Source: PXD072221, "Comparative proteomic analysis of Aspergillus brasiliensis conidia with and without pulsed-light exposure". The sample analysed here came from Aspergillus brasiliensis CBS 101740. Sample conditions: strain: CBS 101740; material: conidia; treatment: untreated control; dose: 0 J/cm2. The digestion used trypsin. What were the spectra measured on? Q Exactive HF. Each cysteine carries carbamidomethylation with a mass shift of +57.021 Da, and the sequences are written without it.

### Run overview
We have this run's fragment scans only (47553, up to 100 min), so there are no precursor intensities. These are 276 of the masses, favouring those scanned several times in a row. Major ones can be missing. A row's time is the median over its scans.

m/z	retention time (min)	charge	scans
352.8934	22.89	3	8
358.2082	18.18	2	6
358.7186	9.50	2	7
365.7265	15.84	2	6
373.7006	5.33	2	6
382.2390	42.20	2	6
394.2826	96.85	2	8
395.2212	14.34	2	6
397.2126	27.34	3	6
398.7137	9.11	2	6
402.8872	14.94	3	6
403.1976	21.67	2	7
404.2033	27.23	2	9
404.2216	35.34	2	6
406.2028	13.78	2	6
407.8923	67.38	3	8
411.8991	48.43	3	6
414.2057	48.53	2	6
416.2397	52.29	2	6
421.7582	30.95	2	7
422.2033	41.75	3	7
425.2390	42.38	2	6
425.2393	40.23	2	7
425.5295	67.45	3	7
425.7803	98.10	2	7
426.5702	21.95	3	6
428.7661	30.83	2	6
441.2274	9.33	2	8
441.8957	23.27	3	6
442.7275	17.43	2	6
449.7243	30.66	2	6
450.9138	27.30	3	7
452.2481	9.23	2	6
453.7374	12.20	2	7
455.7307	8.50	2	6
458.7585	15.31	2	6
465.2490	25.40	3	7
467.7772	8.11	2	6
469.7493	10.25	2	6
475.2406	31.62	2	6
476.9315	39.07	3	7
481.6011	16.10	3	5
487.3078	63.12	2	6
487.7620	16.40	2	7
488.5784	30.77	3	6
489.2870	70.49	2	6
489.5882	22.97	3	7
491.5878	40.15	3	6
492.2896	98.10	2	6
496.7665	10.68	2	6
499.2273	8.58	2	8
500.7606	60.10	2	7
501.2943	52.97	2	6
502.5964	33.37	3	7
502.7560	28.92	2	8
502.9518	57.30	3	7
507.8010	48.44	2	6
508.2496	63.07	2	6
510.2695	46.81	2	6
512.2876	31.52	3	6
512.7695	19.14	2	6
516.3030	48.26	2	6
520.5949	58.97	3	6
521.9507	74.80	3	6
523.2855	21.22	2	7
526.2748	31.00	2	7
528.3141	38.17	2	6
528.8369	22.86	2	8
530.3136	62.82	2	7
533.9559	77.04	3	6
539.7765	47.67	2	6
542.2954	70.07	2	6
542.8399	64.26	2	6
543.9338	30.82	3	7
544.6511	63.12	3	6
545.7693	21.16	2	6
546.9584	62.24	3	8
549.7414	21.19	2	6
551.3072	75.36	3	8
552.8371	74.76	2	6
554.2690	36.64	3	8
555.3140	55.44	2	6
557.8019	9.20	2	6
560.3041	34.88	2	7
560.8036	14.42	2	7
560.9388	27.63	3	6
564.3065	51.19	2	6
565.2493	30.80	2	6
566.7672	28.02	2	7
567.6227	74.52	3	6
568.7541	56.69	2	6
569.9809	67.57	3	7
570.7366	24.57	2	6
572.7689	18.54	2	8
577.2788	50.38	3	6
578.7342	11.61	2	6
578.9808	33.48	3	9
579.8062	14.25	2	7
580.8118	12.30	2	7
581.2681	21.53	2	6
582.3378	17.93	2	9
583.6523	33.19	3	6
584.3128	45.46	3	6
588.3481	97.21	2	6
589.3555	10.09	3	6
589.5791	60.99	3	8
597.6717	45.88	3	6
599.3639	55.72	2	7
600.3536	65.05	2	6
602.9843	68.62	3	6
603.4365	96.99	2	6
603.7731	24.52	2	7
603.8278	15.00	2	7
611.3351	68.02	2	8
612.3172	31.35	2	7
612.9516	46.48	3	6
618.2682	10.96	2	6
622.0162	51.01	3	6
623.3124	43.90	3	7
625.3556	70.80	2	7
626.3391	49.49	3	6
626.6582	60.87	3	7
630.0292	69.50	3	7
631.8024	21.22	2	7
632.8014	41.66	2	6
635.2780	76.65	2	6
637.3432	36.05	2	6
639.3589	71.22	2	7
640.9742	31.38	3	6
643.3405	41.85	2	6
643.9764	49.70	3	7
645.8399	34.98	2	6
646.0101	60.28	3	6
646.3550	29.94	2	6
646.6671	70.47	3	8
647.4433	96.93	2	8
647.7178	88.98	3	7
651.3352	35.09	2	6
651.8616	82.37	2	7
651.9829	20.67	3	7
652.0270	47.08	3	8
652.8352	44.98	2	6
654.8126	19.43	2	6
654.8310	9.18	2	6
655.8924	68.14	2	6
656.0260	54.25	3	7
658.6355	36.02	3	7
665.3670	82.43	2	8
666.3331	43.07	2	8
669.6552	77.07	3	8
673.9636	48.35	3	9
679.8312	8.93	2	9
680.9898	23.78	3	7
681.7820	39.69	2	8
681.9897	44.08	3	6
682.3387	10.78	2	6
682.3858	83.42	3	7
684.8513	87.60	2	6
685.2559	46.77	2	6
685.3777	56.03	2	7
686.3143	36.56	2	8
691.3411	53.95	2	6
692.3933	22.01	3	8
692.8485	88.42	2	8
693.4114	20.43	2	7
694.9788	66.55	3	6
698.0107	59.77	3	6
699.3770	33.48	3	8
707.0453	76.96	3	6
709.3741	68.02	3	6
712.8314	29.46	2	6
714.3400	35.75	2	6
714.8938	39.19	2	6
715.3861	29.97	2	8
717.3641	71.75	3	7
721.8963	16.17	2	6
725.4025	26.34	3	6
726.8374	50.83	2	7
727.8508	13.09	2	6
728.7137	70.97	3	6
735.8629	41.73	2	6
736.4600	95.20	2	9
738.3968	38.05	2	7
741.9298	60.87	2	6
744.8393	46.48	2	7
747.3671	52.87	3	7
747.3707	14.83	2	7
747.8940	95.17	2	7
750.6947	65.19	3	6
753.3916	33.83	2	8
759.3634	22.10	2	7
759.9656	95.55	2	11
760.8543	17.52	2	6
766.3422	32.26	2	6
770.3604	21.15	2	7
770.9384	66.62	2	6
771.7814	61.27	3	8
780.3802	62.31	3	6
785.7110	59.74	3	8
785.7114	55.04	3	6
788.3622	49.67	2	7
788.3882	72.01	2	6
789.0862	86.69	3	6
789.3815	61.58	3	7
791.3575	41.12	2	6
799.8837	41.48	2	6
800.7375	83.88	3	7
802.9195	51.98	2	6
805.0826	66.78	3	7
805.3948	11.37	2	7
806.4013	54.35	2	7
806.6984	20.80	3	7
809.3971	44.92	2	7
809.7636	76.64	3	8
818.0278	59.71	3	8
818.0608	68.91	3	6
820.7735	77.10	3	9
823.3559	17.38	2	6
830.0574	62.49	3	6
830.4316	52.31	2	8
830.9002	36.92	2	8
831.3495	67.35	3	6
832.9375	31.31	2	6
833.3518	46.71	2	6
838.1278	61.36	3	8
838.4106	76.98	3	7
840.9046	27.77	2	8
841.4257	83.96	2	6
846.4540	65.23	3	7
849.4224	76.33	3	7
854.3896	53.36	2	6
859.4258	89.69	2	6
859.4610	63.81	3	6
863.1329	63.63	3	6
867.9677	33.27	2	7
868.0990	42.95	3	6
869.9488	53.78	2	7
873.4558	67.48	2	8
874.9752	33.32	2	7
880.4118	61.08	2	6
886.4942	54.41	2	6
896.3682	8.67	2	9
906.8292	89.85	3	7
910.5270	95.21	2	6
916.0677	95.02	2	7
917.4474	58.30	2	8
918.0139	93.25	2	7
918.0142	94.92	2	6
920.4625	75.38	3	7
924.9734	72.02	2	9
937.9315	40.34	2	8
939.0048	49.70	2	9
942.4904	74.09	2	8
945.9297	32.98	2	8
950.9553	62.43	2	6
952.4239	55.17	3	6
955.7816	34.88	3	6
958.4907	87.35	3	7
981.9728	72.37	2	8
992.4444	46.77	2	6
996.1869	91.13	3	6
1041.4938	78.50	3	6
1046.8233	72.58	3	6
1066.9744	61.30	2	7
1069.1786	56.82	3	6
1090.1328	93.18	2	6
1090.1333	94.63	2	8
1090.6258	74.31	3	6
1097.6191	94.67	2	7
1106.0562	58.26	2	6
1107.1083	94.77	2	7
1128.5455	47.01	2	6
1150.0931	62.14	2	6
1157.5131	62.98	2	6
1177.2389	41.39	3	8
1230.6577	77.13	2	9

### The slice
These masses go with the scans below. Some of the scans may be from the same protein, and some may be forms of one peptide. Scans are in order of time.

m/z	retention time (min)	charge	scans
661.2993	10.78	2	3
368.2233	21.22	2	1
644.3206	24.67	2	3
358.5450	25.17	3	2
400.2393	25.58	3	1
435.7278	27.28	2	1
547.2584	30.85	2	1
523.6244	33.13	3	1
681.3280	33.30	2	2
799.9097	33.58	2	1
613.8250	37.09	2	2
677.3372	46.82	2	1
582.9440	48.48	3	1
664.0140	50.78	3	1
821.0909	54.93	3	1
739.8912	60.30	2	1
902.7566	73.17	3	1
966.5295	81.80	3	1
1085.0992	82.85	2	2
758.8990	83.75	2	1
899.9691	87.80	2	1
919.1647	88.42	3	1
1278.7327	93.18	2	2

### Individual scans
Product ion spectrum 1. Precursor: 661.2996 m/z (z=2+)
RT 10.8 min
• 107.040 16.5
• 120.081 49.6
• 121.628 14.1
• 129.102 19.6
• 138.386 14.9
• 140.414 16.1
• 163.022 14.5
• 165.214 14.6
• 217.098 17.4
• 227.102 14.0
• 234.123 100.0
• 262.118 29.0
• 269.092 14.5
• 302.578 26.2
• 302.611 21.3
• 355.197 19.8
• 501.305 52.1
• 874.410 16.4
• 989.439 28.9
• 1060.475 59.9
Fragment matches:
120.081,imm. F
129.102,y1-H2O
227.102,internal EP
234.123,a2
262.118,b2
355.197,internal PEK
501.305,y4
874.410,y7
989.439,y8
1060.475,y9
Leading candidate: NFADDEEPEKK
Probability: 90%
From: 26S proteasome regulatory subunit 7 homolog (ASPBRDRAFT_168694, A0A1L9UVK0)

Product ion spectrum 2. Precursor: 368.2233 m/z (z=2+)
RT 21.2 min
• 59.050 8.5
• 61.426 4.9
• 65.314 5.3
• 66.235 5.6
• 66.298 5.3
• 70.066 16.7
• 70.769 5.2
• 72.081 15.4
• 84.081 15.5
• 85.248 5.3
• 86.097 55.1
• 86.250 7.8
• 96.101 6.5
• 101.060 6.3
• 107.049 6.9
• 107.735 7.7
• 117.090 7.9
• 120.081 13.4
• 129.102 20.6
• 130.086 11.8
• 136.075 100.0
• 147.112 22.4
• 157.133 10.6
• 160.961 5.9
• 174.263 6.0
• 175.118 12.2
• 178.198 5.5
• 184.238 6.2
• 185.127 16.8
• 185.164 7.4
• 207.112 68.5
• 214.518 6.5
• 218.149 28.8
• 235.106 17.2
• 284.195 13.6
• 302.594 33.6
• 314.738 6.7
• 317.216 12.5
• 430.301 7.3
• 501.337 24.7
Fragment matches:
72.081,imm. V
84.081,imm. K-NH3
86.097,imm. L/I
129.102,y1-H2O
130.086,y1-NH3
136.075,imm. Y
147.112,y1
157.133,internal AL-CO
185.127,internal AL
207.112,a2
218.149,y2
235.106,b2
284.195,internal ALV
317.216,y3
430.301,y4
501.337,y5
Leading candidate: AYALVAK
Probability: 99%
From: K Homology domain-containing protein (ASPBRDRAFT_124510, A0A1L9UMA1)

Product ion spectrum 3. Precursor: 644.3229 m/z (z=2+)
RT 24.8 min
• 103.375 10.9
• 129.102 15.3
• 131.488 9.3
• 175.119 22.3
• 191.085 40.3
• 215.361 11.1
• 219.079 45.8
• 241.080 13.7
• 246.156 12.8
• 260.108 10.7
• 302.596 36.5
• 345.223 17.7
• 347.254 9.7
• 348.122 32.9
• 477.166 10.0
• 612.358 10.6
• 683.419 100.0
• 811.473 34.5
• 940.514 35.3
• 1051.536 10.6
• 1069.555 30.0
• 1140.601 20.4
Fragment matches:
175.119,y1
191.085,a2
219.079,b2
246.156,y2
345.223,y3
348.122,b3
477.166,b4
683.419,y6
811.473,y7
940.514,y8
1069.555,y9
1140.601,y10
Leading candidate: M(ox)AEEQPLQVAR
Probability: 99%
From: 26S proteasome regulatory subunit 7 homolog (ASPBRDRAFT_168694, A0A1L9UVK0)

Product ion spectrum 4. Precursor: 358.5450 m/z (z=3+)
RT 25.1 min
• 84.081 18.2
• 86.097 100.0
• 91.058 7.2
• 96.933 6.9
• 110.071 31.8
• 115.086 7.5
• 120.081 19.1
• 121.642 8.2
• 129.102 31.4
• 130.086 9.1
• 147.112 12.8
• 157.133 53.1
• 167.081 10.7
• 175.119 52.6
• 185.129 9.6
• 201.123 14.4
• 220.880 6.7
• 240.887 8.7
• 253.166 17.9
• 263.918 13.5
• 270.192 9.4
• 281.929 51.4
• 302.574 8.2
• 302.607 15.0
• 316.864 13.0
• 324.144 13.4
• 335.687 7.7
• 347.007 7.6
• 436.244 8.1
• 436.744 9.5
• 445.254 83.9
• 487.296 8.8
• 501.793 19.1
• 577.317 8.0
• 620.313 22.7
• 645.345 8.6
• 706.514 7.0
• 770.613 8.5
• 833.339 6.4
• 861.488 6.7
Fragment matches:
84.081,imm. K-NH3
86.097,imm. L/I
129.102,y1-H2O
130.086,y1-NH3
147.112,y1
157.133,a2
185.129,b2
201.123,y2-NH3
436.244,y9-H2O²⁺
436.744,y9-NH3²⁺
445.254,y9²⁺
501.793,y10²⁺
Leading candidate: AIALESSALAK
Probability: 30%
From: Amino acid permease/ SLC12A domain-containing protein (ASPBRDRAFT_39715, A0A1L9US64), if the peptide is right

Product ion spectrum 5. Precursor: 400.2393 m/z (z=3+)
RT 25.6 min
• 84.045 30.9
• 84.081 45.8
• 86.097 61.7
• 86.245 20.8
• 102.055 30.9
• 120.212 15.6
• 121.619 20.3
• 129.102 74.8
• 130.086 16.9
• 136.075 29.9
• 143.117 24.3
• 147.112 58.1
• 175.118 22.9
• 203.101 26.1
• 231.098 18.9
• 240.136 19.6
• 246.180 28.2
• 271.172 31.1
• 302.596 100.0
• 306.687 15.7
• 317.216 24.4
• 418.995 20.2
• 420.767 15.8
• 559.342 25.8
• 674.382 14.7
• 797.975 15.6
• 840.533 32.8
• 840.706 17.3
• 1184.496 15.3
Fragment matches:
84.045,imm. E-H2O
84.081,imm. K-NH3
86.097,imm. L/I
102.055,imm. E
129.102,y1-H2O
130.086,y1-NH3
147.112,y1
203.101,a2
231.098,b2
246.180,y2
271.172,y5-H2O²⁺
306.687,y6-H2O²⁺
317.216,y3
420.767,y8²⁺
559.342,y5
840.533,y8
Leading candidate: TEKPIAELAVK
Probability: 99%
From: Uncharacterized protein (ASPBRDRAFT_123590, A0A1L9ULY6)

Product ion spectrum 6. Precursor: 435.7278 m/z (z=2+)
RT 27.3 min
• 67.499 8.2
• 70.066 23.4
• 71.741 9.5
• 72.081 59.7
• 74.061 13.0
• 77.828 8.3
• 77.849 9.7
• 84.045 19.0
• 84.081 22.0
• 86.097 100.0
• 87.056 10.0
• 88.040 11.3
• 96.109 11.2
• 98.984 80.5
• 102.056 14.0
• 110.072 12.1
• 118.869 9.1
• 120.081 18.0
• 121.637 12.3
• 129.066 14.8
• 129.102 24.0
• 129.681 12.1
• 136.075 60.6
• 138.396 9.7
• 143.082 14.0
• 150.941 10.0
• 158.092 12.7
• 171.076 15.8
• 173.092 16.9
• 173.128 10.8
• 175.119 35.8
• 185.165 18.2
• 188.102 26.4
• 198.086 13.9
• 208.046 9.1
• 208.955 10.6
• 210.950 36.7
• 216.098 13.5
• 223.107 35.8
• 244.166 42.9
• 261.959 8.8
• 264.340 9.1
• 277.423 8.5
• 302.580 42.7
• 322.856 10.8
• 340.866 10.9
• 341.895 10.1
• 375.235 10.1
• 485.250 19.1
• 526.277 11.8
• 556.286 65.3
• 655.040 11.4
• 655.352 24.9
Fragment matches:
72.081,imm. V
74.061,imm. T
87.056,a1
120.081,imm. F
136.075,imm. Y
158.092,y1-NH3
175.119,y1
188.102,a2
198.086,b2-H2O
216.098,b2
485.250,y3
556.286,y4
655.352,y5
Leading candidate: NTVAYFR
Probability: 95%
From: Uncharacterized protein (ASPBRDRAFT_123590, A0A1L9ULY6)

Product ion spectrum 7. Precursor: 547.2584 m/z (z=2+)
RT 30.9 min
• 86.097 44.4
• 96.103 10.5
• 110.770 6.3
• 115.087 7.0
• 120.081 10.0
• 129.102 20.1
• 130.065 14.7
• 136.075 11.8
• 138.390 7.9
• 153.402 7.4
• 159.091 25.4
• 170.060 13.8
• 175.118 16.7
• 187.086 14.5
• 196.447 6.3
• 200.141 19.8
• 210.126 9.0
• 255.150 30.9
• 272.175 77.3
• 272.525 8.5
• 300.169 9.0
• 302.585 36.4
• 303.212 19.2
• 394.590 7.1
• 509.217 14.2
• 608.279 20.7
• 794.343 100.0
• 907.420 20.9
Fragment matches:
86.097,imm. L/I
159.091,imm. W
175.118,y1
272.175,a2
300.169,b2
608.279,y5
794.343,y7
907.420,y8
Leading candidate: WIGEVSCSR
Probability: 99%
From: MARVEL domain-containing protein (ASPBRDRAFT_52225, A0A1L9UYM4)

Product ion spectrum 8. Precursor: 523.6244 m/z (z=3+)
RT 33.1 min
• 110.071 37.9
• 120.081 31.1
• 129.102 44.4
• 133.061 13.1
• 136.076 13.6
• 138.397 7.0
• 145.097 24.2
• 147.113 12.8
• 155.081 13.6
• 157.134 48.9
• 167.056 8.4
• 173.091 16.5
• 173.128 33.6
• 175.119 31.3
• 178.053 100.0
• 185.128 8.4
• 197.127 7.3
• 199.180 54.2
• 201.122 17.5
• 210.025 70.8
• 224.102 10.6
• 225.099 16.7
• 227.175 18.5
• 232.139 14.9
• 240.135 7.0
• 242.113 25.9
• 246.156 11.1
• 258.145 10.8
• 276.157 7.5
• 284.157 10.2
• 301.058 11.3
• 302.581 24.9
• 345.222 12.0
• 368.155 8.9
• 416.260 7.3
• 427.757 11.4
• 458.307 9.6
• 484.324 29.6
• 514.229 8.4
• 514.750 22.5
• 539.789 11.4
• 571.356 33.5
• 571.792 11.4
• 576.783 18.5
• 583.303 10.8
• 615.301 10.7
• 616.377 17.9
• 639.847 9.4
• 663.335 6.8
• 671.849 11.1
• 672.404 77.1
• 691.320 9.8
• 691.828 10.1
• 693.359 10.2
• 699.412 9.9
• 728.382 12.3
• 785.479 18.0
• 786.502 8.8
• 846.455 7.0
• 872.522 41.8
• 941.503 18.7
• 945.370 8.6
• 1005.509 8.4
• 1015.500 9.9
Fragment matches:
110.071,imm. H
175.119,y1
199.180,a2
227.175,b2
232.139,y2
345.222,y3
458.307,y4
539.789,y10-CH4SO²⁺
571.792,y10²⁺
583.303,y11-CH4SO²⁺
615.301,y11²⁺
616.377,y6
639.847,y12-CH4SO²⁺
663.335,y12-NH3²⁺
671.849,y12²⁺
699.412,y7-CH4SO
728.382,y13²⁺
1005.509,y9
Leading candidate: LLISHNQM(ox)GTIIGR
Probability: 99%
From: K Homology domain-containing protein (ASPBRDRAFT_124510, A0A1L9UMA1)

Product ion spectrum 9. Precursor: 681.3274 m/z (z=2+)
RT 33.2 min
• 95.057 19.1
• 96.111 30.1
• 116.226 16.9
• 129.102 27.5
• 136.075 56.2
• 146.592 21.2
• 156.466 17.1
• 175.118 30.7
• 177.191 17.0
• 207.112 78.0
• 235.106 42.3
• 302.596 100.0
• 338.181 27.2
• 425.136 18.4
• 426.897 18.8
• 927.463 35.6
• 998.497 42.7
Fragment matches:
136.075,imm. Y
175.118,y1
207.112,a2
235.106,b2
338.181,y2
927.463,y7
998.497,y8
Leading candidate: AYEAYQQAVYR
Probability: 99%
From: Uncharacterized protein (ASPBRDRAFT_51995, A0A1L9UXH1)

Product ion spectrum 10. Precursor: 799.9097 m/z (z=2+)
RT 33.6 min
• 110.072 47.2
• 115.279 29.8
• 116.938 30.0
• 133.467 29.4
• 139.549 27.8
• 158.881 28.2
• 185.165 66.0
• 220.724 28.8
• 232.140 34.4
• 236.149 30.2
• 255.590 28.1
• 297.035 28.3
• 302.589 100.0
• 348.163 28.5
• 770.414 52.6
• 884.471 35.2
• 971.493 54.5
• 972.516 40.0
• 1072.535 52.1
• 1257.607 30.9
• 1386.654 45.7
Fragment matches:
185.165,a2
232.140,y2
770.414,y7
971.493,y9
1072.535,y10
1257.607,y12
1386.654,y13
Leading candidate: LVENATSNPEQAIGR
Probability: 99%
From: Alpha-aminoadipate reductase (ASPBRDRAFT_30764, A0A1L9UH52)

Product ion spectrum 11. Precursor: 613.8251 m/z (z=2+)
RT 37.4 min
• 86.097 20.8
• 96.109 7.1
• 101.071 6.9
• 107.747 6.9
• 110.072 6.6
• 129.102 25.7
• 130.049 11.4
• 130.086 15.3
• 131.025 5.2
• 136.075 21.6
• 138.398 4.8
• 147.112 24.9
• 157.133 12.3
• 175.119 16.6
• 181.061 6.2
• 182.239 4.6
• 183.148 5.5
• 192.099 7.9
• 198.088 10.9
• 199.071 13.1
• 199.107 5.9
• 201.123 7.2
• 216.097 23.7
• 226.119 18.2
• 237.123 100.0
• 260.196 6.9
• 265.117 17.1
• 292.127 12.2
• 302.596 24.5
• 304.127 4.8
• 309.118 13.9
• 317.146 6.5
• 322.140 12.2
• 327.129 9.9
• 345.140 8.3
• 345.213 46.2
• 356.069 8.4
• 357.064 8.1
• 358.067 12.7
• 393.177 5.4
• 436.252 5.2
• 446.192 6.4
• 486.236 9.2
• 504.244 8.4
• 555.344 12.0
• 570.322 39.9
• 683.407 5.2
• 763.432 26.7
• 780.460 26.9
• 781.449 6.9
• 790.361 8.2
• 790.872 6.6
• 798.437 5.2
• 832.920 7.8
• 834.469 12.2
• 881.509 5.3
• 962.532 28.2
Fragment matches:
86.097,imm. L/I
129.102,y1-H2O
130.086,y1-NH3
136.075,imm. Y
147.112,y1
237.123,a2
260.196,y2
265.117,b2
292.127,internal YGA
304.127,b3-H2O
322.140,b3
393.177,b4
504.244,internal PYATA
763.432,y7
834.469,y8
962.532,y10
Leading candidate: TYGAAPYATALK
Probability: 99%
From: 26S proteasome regulatory subunit 7 homolog (ASPBRDRAFT_168694, A0A1L9UVK0)

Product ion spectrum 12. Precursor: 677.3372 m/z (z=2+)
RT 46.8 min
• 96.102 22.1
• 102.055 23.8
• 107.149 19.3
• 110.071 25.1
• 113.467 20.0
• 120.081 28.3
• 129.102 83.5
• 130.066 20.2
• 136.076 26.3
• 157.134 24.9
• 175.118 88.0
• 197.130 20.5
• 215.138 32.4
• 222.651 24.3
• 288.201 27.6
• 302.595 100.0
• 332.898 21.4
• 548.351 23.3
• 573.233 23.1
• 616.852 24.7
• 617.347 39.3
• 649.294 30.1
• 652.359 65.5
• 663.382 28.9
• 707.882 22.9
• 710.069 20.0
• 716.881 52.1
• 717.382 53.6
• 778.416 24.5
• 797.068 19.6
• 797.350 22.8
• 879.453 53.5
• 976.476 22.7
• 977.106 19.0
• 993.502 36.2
Fragment matches:
120.081,imm. F
175.118,y1
288.201,y2
548.351,y4
663.382,y5
778.416,y6
879.453,y7
976.476,y8-NH3
993.502,y8
Leading candidate: TGTTNTDDFLIR
Probability: 99%
From: Alpha-aminoadipate reductase (ASPBRDRAFT_30764, A0A1L9UH52)

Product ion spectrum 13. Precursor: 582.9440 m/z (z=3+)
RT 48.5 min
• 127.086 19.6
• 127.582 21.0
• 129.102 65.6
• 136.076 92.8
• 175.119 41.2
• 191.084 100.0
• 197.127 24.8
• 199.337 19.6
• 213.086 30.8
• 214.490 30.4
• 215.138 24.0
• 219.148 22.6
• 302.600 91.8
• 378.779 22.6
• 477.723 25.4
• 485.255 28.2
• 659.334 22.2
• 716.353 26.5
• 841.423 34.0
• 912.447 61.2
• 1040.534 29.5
Fragment matches:
136.076,imm. Y
175.119,y1
191.084,a2
213.086,internal PD
485.255,y3
716.353,y11²⁺
841.423,y6
912.447,y7
1040.534,y8
Leading candidate: M(ox)APDFEKANEIYFR
Probability: 90%
From: Uncharacterized protein (ASPBRDRAFT_51995, A0A1L9UXH1)

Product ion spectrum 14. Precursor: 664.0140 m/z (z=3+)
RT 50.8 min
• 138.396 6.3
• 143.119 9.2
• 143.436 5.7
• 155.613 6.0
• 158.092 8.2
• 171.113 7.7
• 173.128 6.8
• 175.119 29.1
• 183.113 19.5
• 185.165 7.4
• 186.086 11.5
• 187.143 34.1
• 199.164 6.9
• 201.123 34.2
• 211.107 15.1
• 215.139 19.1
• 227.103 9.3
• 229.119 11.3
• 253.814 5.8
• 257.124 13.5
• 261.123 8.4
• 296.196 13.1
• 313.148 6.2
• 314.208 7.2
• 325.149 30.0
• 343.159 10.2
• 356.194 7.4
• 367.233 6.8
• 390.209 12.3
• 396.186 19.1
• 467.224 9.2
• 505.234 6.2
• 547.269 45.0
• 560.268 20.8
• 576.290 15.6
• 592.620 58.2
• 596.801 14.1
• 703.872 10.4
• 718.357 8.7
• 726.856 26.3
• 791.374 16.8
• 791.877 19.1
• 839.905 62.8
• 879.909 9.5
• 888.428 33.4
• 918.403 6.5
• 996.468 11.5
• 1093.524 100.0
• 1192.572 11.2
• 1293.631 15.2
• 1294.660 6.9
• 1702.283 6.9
Fragment matches:
143.119,internal AV-CO
158.092,y1-NH3
171.113,internal AV
175.119,y1
186.086,internal NA
187.143,internal IT-CO
201.123,a2
211.107,b2-H2O
215.139,internal IT
229.119,b2
257.124,internal NAA
296.196,internal VIT-H2O
314.208,internal VIT
325.149,b3-H2O
343.159,b3
356.194,internal VNAA
390.209,y3
396.186,b4-H2O
467.224,b5-H2O
505.234,y4
547.269,y9²⁺
596.801,y10²⁺
703.872,y12²⁺
996.468,y8
1093.524,y9
1192.572,y10
1293.631,y11
Leading candidate: EVNAAVITVPTDFKDSQR
Probability: 99%
From: Uncharacterized protein (ASPBRDRAFT_123590, A0A1L9ULY6)

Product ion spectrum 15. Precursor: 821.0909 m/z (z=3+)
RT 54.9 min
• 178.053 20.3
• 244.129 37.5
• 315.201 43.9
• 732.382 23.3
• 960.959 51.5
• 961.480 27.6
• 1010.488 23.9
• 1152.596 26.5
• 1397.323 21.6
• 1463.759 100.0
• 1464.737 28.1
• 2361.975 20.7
Fragment matches:
244.129,b3
732.382,y14²⁺
960.959,y19²⁺
1010.488,y20²⁺
1463.759,y14
Leading candidate: SVGVVVGPDSTPTLSFTSGSEGRPK
Probability: 60%
From: Alpha-aminoadipate reductase (ASPBRDRAFT_30764, A0A1L9UH52), if the peptide is right

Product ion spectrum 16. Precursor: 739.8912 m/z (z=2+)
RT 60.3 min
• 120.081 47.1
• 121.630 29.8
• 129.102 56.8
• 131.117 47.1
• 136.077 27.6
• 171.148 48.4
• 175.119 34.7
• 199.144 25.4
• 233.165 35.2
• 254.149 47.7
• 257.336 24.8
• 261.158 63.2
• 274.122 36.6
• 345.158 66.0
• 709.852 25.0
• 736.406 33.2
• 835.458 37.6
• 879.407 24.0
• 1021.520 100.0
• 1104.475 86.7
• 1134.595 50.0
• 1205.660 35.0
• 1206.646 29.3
Fragment matches:
136.077,imm. Y
175.119,y1
274.122,b2
345.158,b3
736.406,y6
835.458,y7
1021.520,y9
1134.595,y10
1205.660,y11
Leading candidate: ICAIGEVGEIYVR
Probability: 90%
From: Alpha-aminoadipate reductase (ASPBRDRAFT_30764, A0A1L9UH52)

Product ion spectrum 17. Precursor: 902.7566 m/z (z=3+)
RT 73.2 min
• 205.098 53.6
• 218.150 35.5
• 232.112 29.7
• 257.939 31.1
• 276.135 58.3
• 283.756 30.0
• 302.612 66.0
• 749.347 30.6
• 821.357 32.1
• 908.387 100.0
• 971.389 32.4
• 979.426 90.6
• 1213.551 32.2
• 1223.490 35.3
Fragment matches:
205.098,b2
218.150,y2
276.135,b3
821.357,y8
908.387,y9
979.426,y10
1213.551,y12
Leading candidate: GFAAEIDRLQNFESFASNDDSTAAK with an M+2 precursor
Probability: 85%
From: Alpha-aminoadipate reductase (ASPBRDRAFT_30764, A0A1L9UH52)

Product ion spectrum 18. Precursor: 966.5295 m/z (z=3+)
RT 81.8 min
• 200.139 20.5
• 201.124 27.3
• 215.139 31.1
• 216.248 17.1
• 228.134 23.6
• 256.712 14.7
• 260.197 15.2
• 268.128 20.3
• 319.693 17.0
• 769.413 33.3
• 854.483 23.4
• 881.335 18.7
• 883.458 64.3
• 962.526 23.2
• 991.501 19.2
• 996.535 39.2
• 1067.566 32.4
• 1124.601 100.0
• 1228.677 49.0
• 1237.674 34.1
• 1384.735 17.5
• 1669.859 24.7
Fragment matches:
200.139,a2
228.134,b2
769.413,y7
883.458,y8
996.535,y9
1067.566,y10
1124.601,y11
1228.677,b11
1237.674,y12
1384.735,y13
1669.859,y16
Leading candidate: NIFPEKTTILAPSTFIGAINPSELAPR
Probability: 90%
From: Uncharacterized protein (ASPBRDRAFT_123590, A0A1L9ULY6)

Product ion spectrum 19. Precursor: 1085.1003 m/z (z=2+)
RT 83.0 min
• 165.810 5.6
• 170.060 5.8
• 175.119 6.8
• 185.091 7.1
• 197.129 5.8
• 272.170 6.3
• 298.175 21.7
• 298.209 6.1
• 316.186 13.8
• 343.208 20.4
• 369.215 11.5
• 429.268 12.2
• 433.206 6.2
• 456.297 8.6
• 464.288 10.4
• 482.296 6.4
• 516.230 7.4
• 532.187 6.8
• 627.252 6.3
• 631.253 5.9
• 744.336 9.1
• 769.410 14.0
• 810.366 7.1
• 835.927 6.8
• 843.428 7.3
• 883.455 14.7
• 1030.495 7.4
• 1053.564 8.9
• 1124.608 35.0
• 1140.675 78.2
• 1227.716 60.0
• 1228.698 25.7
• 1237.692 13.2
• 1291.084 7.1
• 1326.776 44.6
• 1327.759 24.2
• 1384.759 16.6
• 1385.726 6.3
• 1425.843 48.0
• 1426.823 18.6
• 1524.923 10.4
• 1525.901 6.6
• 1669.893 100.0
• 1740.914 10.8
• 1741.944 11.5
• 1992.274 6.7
Relative to scan 18, the neutral mass is about 728.38 Da lighter. Shared peaks include that scan's y7, y8, y11, y12, y13 and y16.
Fragment matches:
175.119,y1
185.091,b2-H2O
272.170,y2
298.175,b3-H2O
316.186,b3
343.208,y3
369.215,internal LAPS
429.268,b4
433.206,internal PSTF
456.297,y4
482.296,b5-H2O
769.410,y7
883.455,y8
1124.608,y11
1237.692,y12
1384.759,y13
1669.893,y16
1740.914,y17
Leading candidate: TTILAPSTFIGAINPSELAPR
Probability: 99%
From: Uncharacterized protein (ASPBRDRAFT_123590, A0A1L9ULY6)
Likely interfering peptide: LDESAEVVVSPPTLYLLPAR, 2+, precursor 1085.10. Ions: b5 516.230, b7 744.336, y10 1140.675, y12 1326.776, y13 1425.843

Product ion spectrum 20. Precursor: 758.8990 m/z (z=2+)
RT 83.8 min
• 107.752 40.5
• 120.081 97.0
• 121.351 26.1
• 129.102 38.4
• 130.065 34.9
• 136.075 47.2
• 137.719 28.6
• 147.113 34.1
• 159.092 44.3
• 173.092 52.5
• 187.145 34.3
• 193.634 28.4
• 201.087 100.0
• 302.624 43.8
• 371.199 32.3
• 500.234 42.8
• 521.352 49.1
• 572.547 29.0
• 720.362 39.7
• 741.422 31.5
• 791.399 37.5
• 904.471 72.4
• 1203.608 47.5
Fragment matches:
129.102,y1-H2O
147.113,y1
173.092,a2
201.087,b2
500.234,b5
720.362,y6
791.399,y7
904.471,y8
1203.608,y11
Leading candidate: AELDALLAMEELAK
Probability: 99%
From: Small COPII coat GTPase SAR1 (ASPBRDRAFT_120567, A0A1L9UTL6)

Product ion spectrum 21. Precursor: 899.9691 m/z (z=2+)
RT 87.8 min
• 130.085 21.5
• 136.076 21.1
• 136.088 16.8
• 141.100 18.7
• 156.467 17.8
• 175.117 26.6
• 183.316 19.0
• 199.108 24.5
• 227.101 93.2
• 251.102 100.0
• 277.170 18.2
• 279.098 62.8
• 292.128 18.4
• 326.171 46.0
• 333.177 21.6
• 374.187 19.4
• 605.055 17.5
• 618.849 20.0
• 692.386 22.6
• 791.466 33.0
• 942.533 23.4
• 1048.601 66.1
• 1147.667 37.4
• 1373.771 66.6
Fragment matches:
130.085,y1-NH3
136.076,imm. Y
199.108,internal PE-CO
227.101,internal PE
251.102,a2
279.098,b2
326.171,internal PEV
333.177,y3
791.466,y7
1048.601,y10
1147.667,y11
1373.771,y13
Leading candidate: DYFPEVSGIVFLVDAK
Probability: 90%
From: Small COPII coat GTPase SAR1 (ASPBRDRAFT_120567, A0A1L9UTL6)

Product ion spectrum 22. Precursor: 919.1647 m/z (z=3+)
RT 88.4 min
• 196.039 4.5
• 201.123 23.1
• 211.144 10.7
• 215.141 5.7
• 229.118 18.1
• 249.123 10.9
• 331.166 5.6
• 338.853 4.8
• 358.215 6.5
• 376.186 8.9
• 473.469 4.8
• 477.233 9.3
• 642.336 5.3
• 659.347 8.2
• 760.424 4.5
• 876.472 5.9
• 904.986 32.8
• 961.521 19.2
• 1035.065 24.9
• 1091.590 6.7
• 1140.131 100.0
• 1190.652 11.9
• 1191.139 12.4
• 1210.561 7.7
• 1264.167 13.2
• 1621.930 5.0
Fragment matches:
201.123,a2
211.144,internal PL
229.118,b2
249.123,internal FT
376.186,b3
477.233,b4
659.347,y5
876.472,y15²⁺
904.986,y16²⁺
961.521,y17²⁺
1035.065,y18²⁺
1091.590,y19²⁺
1140.131,y20²⁺
1190.652,y21²⁺
1210.561,y10-NH3
1264.167,y22²⁺
Leading candidate: DIFTPLFLGAQLLVPAREDIQNER
Probability: 90%
From: Alpha-aminoadipate reductase (ASPBRDRAFT_30764, A0A1L9UH52)

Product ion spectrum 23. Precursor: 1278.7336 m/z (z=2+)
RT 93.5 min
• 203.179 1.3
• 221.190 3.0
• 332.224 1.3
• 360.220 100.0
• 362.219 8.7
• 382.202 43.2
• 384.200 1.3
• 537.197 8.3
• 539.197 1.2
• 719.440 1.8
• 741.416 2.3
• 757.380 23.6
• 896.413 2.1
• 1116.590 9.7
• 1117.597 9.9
Fragment matches: none made
Leading candidate: unknown

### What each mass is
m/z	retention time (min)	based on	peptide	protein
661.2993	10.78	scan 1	NFADDEEPEKK	26S proteasome regulatory subunit 7 homolog (A0A1L9UVK0)
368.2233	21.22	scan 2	AYALVAK	K Homology domain-containing protein (A0A1L9UMA1)
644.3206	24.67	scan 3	M(ox)AEEQPLQVAR	26S proteasome regulatory subunit 7 homolog (A0A1L9UVK0)
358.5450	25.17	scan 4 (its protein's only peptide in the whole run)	AIALESSALAK (only a guess)	Amino acid permease/ SLC12A domain-containing protein (A0A1L9US64), if the peptide is right (rests on one peptide)
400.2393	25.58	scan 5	TEKPIAELAVK	Uncharacterized protein (A0A1L9ULY6)
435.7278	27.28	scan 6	NTVAYFR	Uncharacterized protein (A0A1L9ULY6)
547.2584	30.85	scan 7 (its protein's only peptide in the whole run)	WIGEVSCSR	MARVEL domain-containing protein (A0A1L9UYM4) (rests on one peptide)
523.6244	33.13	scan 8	LLISHNQM(ox)GTIIGR	K Homology domain-containing protein (A0A1L9UMA1)
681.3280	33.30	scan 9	AYEAYQQAVYR	Uncharacterized protein (A0A1L9UXH1)
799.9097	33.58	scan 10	LVENATSNPEQAIGR	Alpha-aminoadipate reductase (A0A1L9UH52)
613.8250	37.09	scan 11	TYGAAPYATALK	26S proteasome regulatory subunit 7 homolog (A0A1L9UVK0)
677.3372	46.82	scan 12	TGTTNTDDFLIR	Alpha-aminoadipate reductase (A0A1L9UH52)
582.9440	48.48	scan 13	M(ox)APDFEKANEIYFR	Uncharacterized protein (A0A1L9UXH1)
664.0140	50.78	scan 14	EVNAAVITVPTDFKDSQR	Uncharacterized protein (A0A1L9ULY6)
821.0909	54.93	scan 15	SVGVVVGPDSTPTLSFTSGSEGRPK (uncertain)	Alpha-aminoadipate reductase (A0A1L9UH52), if the peptide is right
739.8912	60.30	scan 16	ICAIGEVGEIYVR	Alpha-aminoadipate reductase (A0A1L9UH52)
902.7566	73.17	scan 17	GFAAEIDRLQNFESFASNDDSTAAK with an M+2 precursor	Alpha-aminoadipate reductase (A0A1L9UH52)
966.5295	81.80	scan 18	NIFPEKTTILAPSTFIGAINPSELAPR	Uncharacterized protein (A0A1L9ULY6)
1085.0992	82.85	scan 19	TTILAPSTFIGAINPSELAPR	Uncharacterized protein (A0A1L9ULY6)
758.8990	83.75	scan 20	AELDALLAMEELAK	Small COPII coat GTPase SAR1 (A0A1L9UTL6)
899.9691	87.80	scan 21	DYFPEVSGIVFLVDAK	Small COPII coat GTPase SAR1 (A0A1L9UTL6)
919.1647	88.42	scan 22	DIFTPLFLGAQLLVPAREDIQNER	Alpha-aminoadipate reductase (A0A1L9UH52)
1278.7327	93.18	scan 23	unknown	-

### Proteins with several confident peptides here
- Scans 1, 3 and 11: 3 peptides of 26S proteasome regulatory subunit 7 homolog (ASPBRDRAFT_168694, A0A1L9UVK0). These scans cover residues 15-25, 39-50 and 91-101 of its 439 residues.
- Scans 2 and 8: 2 peptides of K Homology domain-containing protein (ASPBRDRAFT_124510, A0A1L9UMA1). These scans cover residues 102-108 and 133-146 of its 360 residues.
- Scans 5, 6, 14, 18 and 19: 5 peptides of Uncharacterized protein (ASPBRDRAFT_123590, A0A1L9ULY6). These scans cover residues 73-79, 146-163, 361-387 and 514-524 of its 566 residues.
- Scans 9 and 13: 2 peptides of Uncharacterized protein (ASPBRDRAFT_51995, A0A1L9UXH1). These scans cover residues 185-198 and 321-331 of its 858 residues.
- Scans 10, 12, 16, 17 and 22: 5 peptides of Alpha-aminoadipate reductase (ASPBRDRAFT_30764, A0A1L9UH52). These scans cover residues 223-237, 499-522, 640-652, 942-966 and 1220-1231 of its 1430 residues. Scan 15 may belong here too.
- Scans 20 and 21: 2 peptides of Small COPII coat GTPase SAR1 (ASPBRDRAFT_120567, A0A1L9UTL6). These scans cover residues 83-98 and 108-121 of its 189 residues.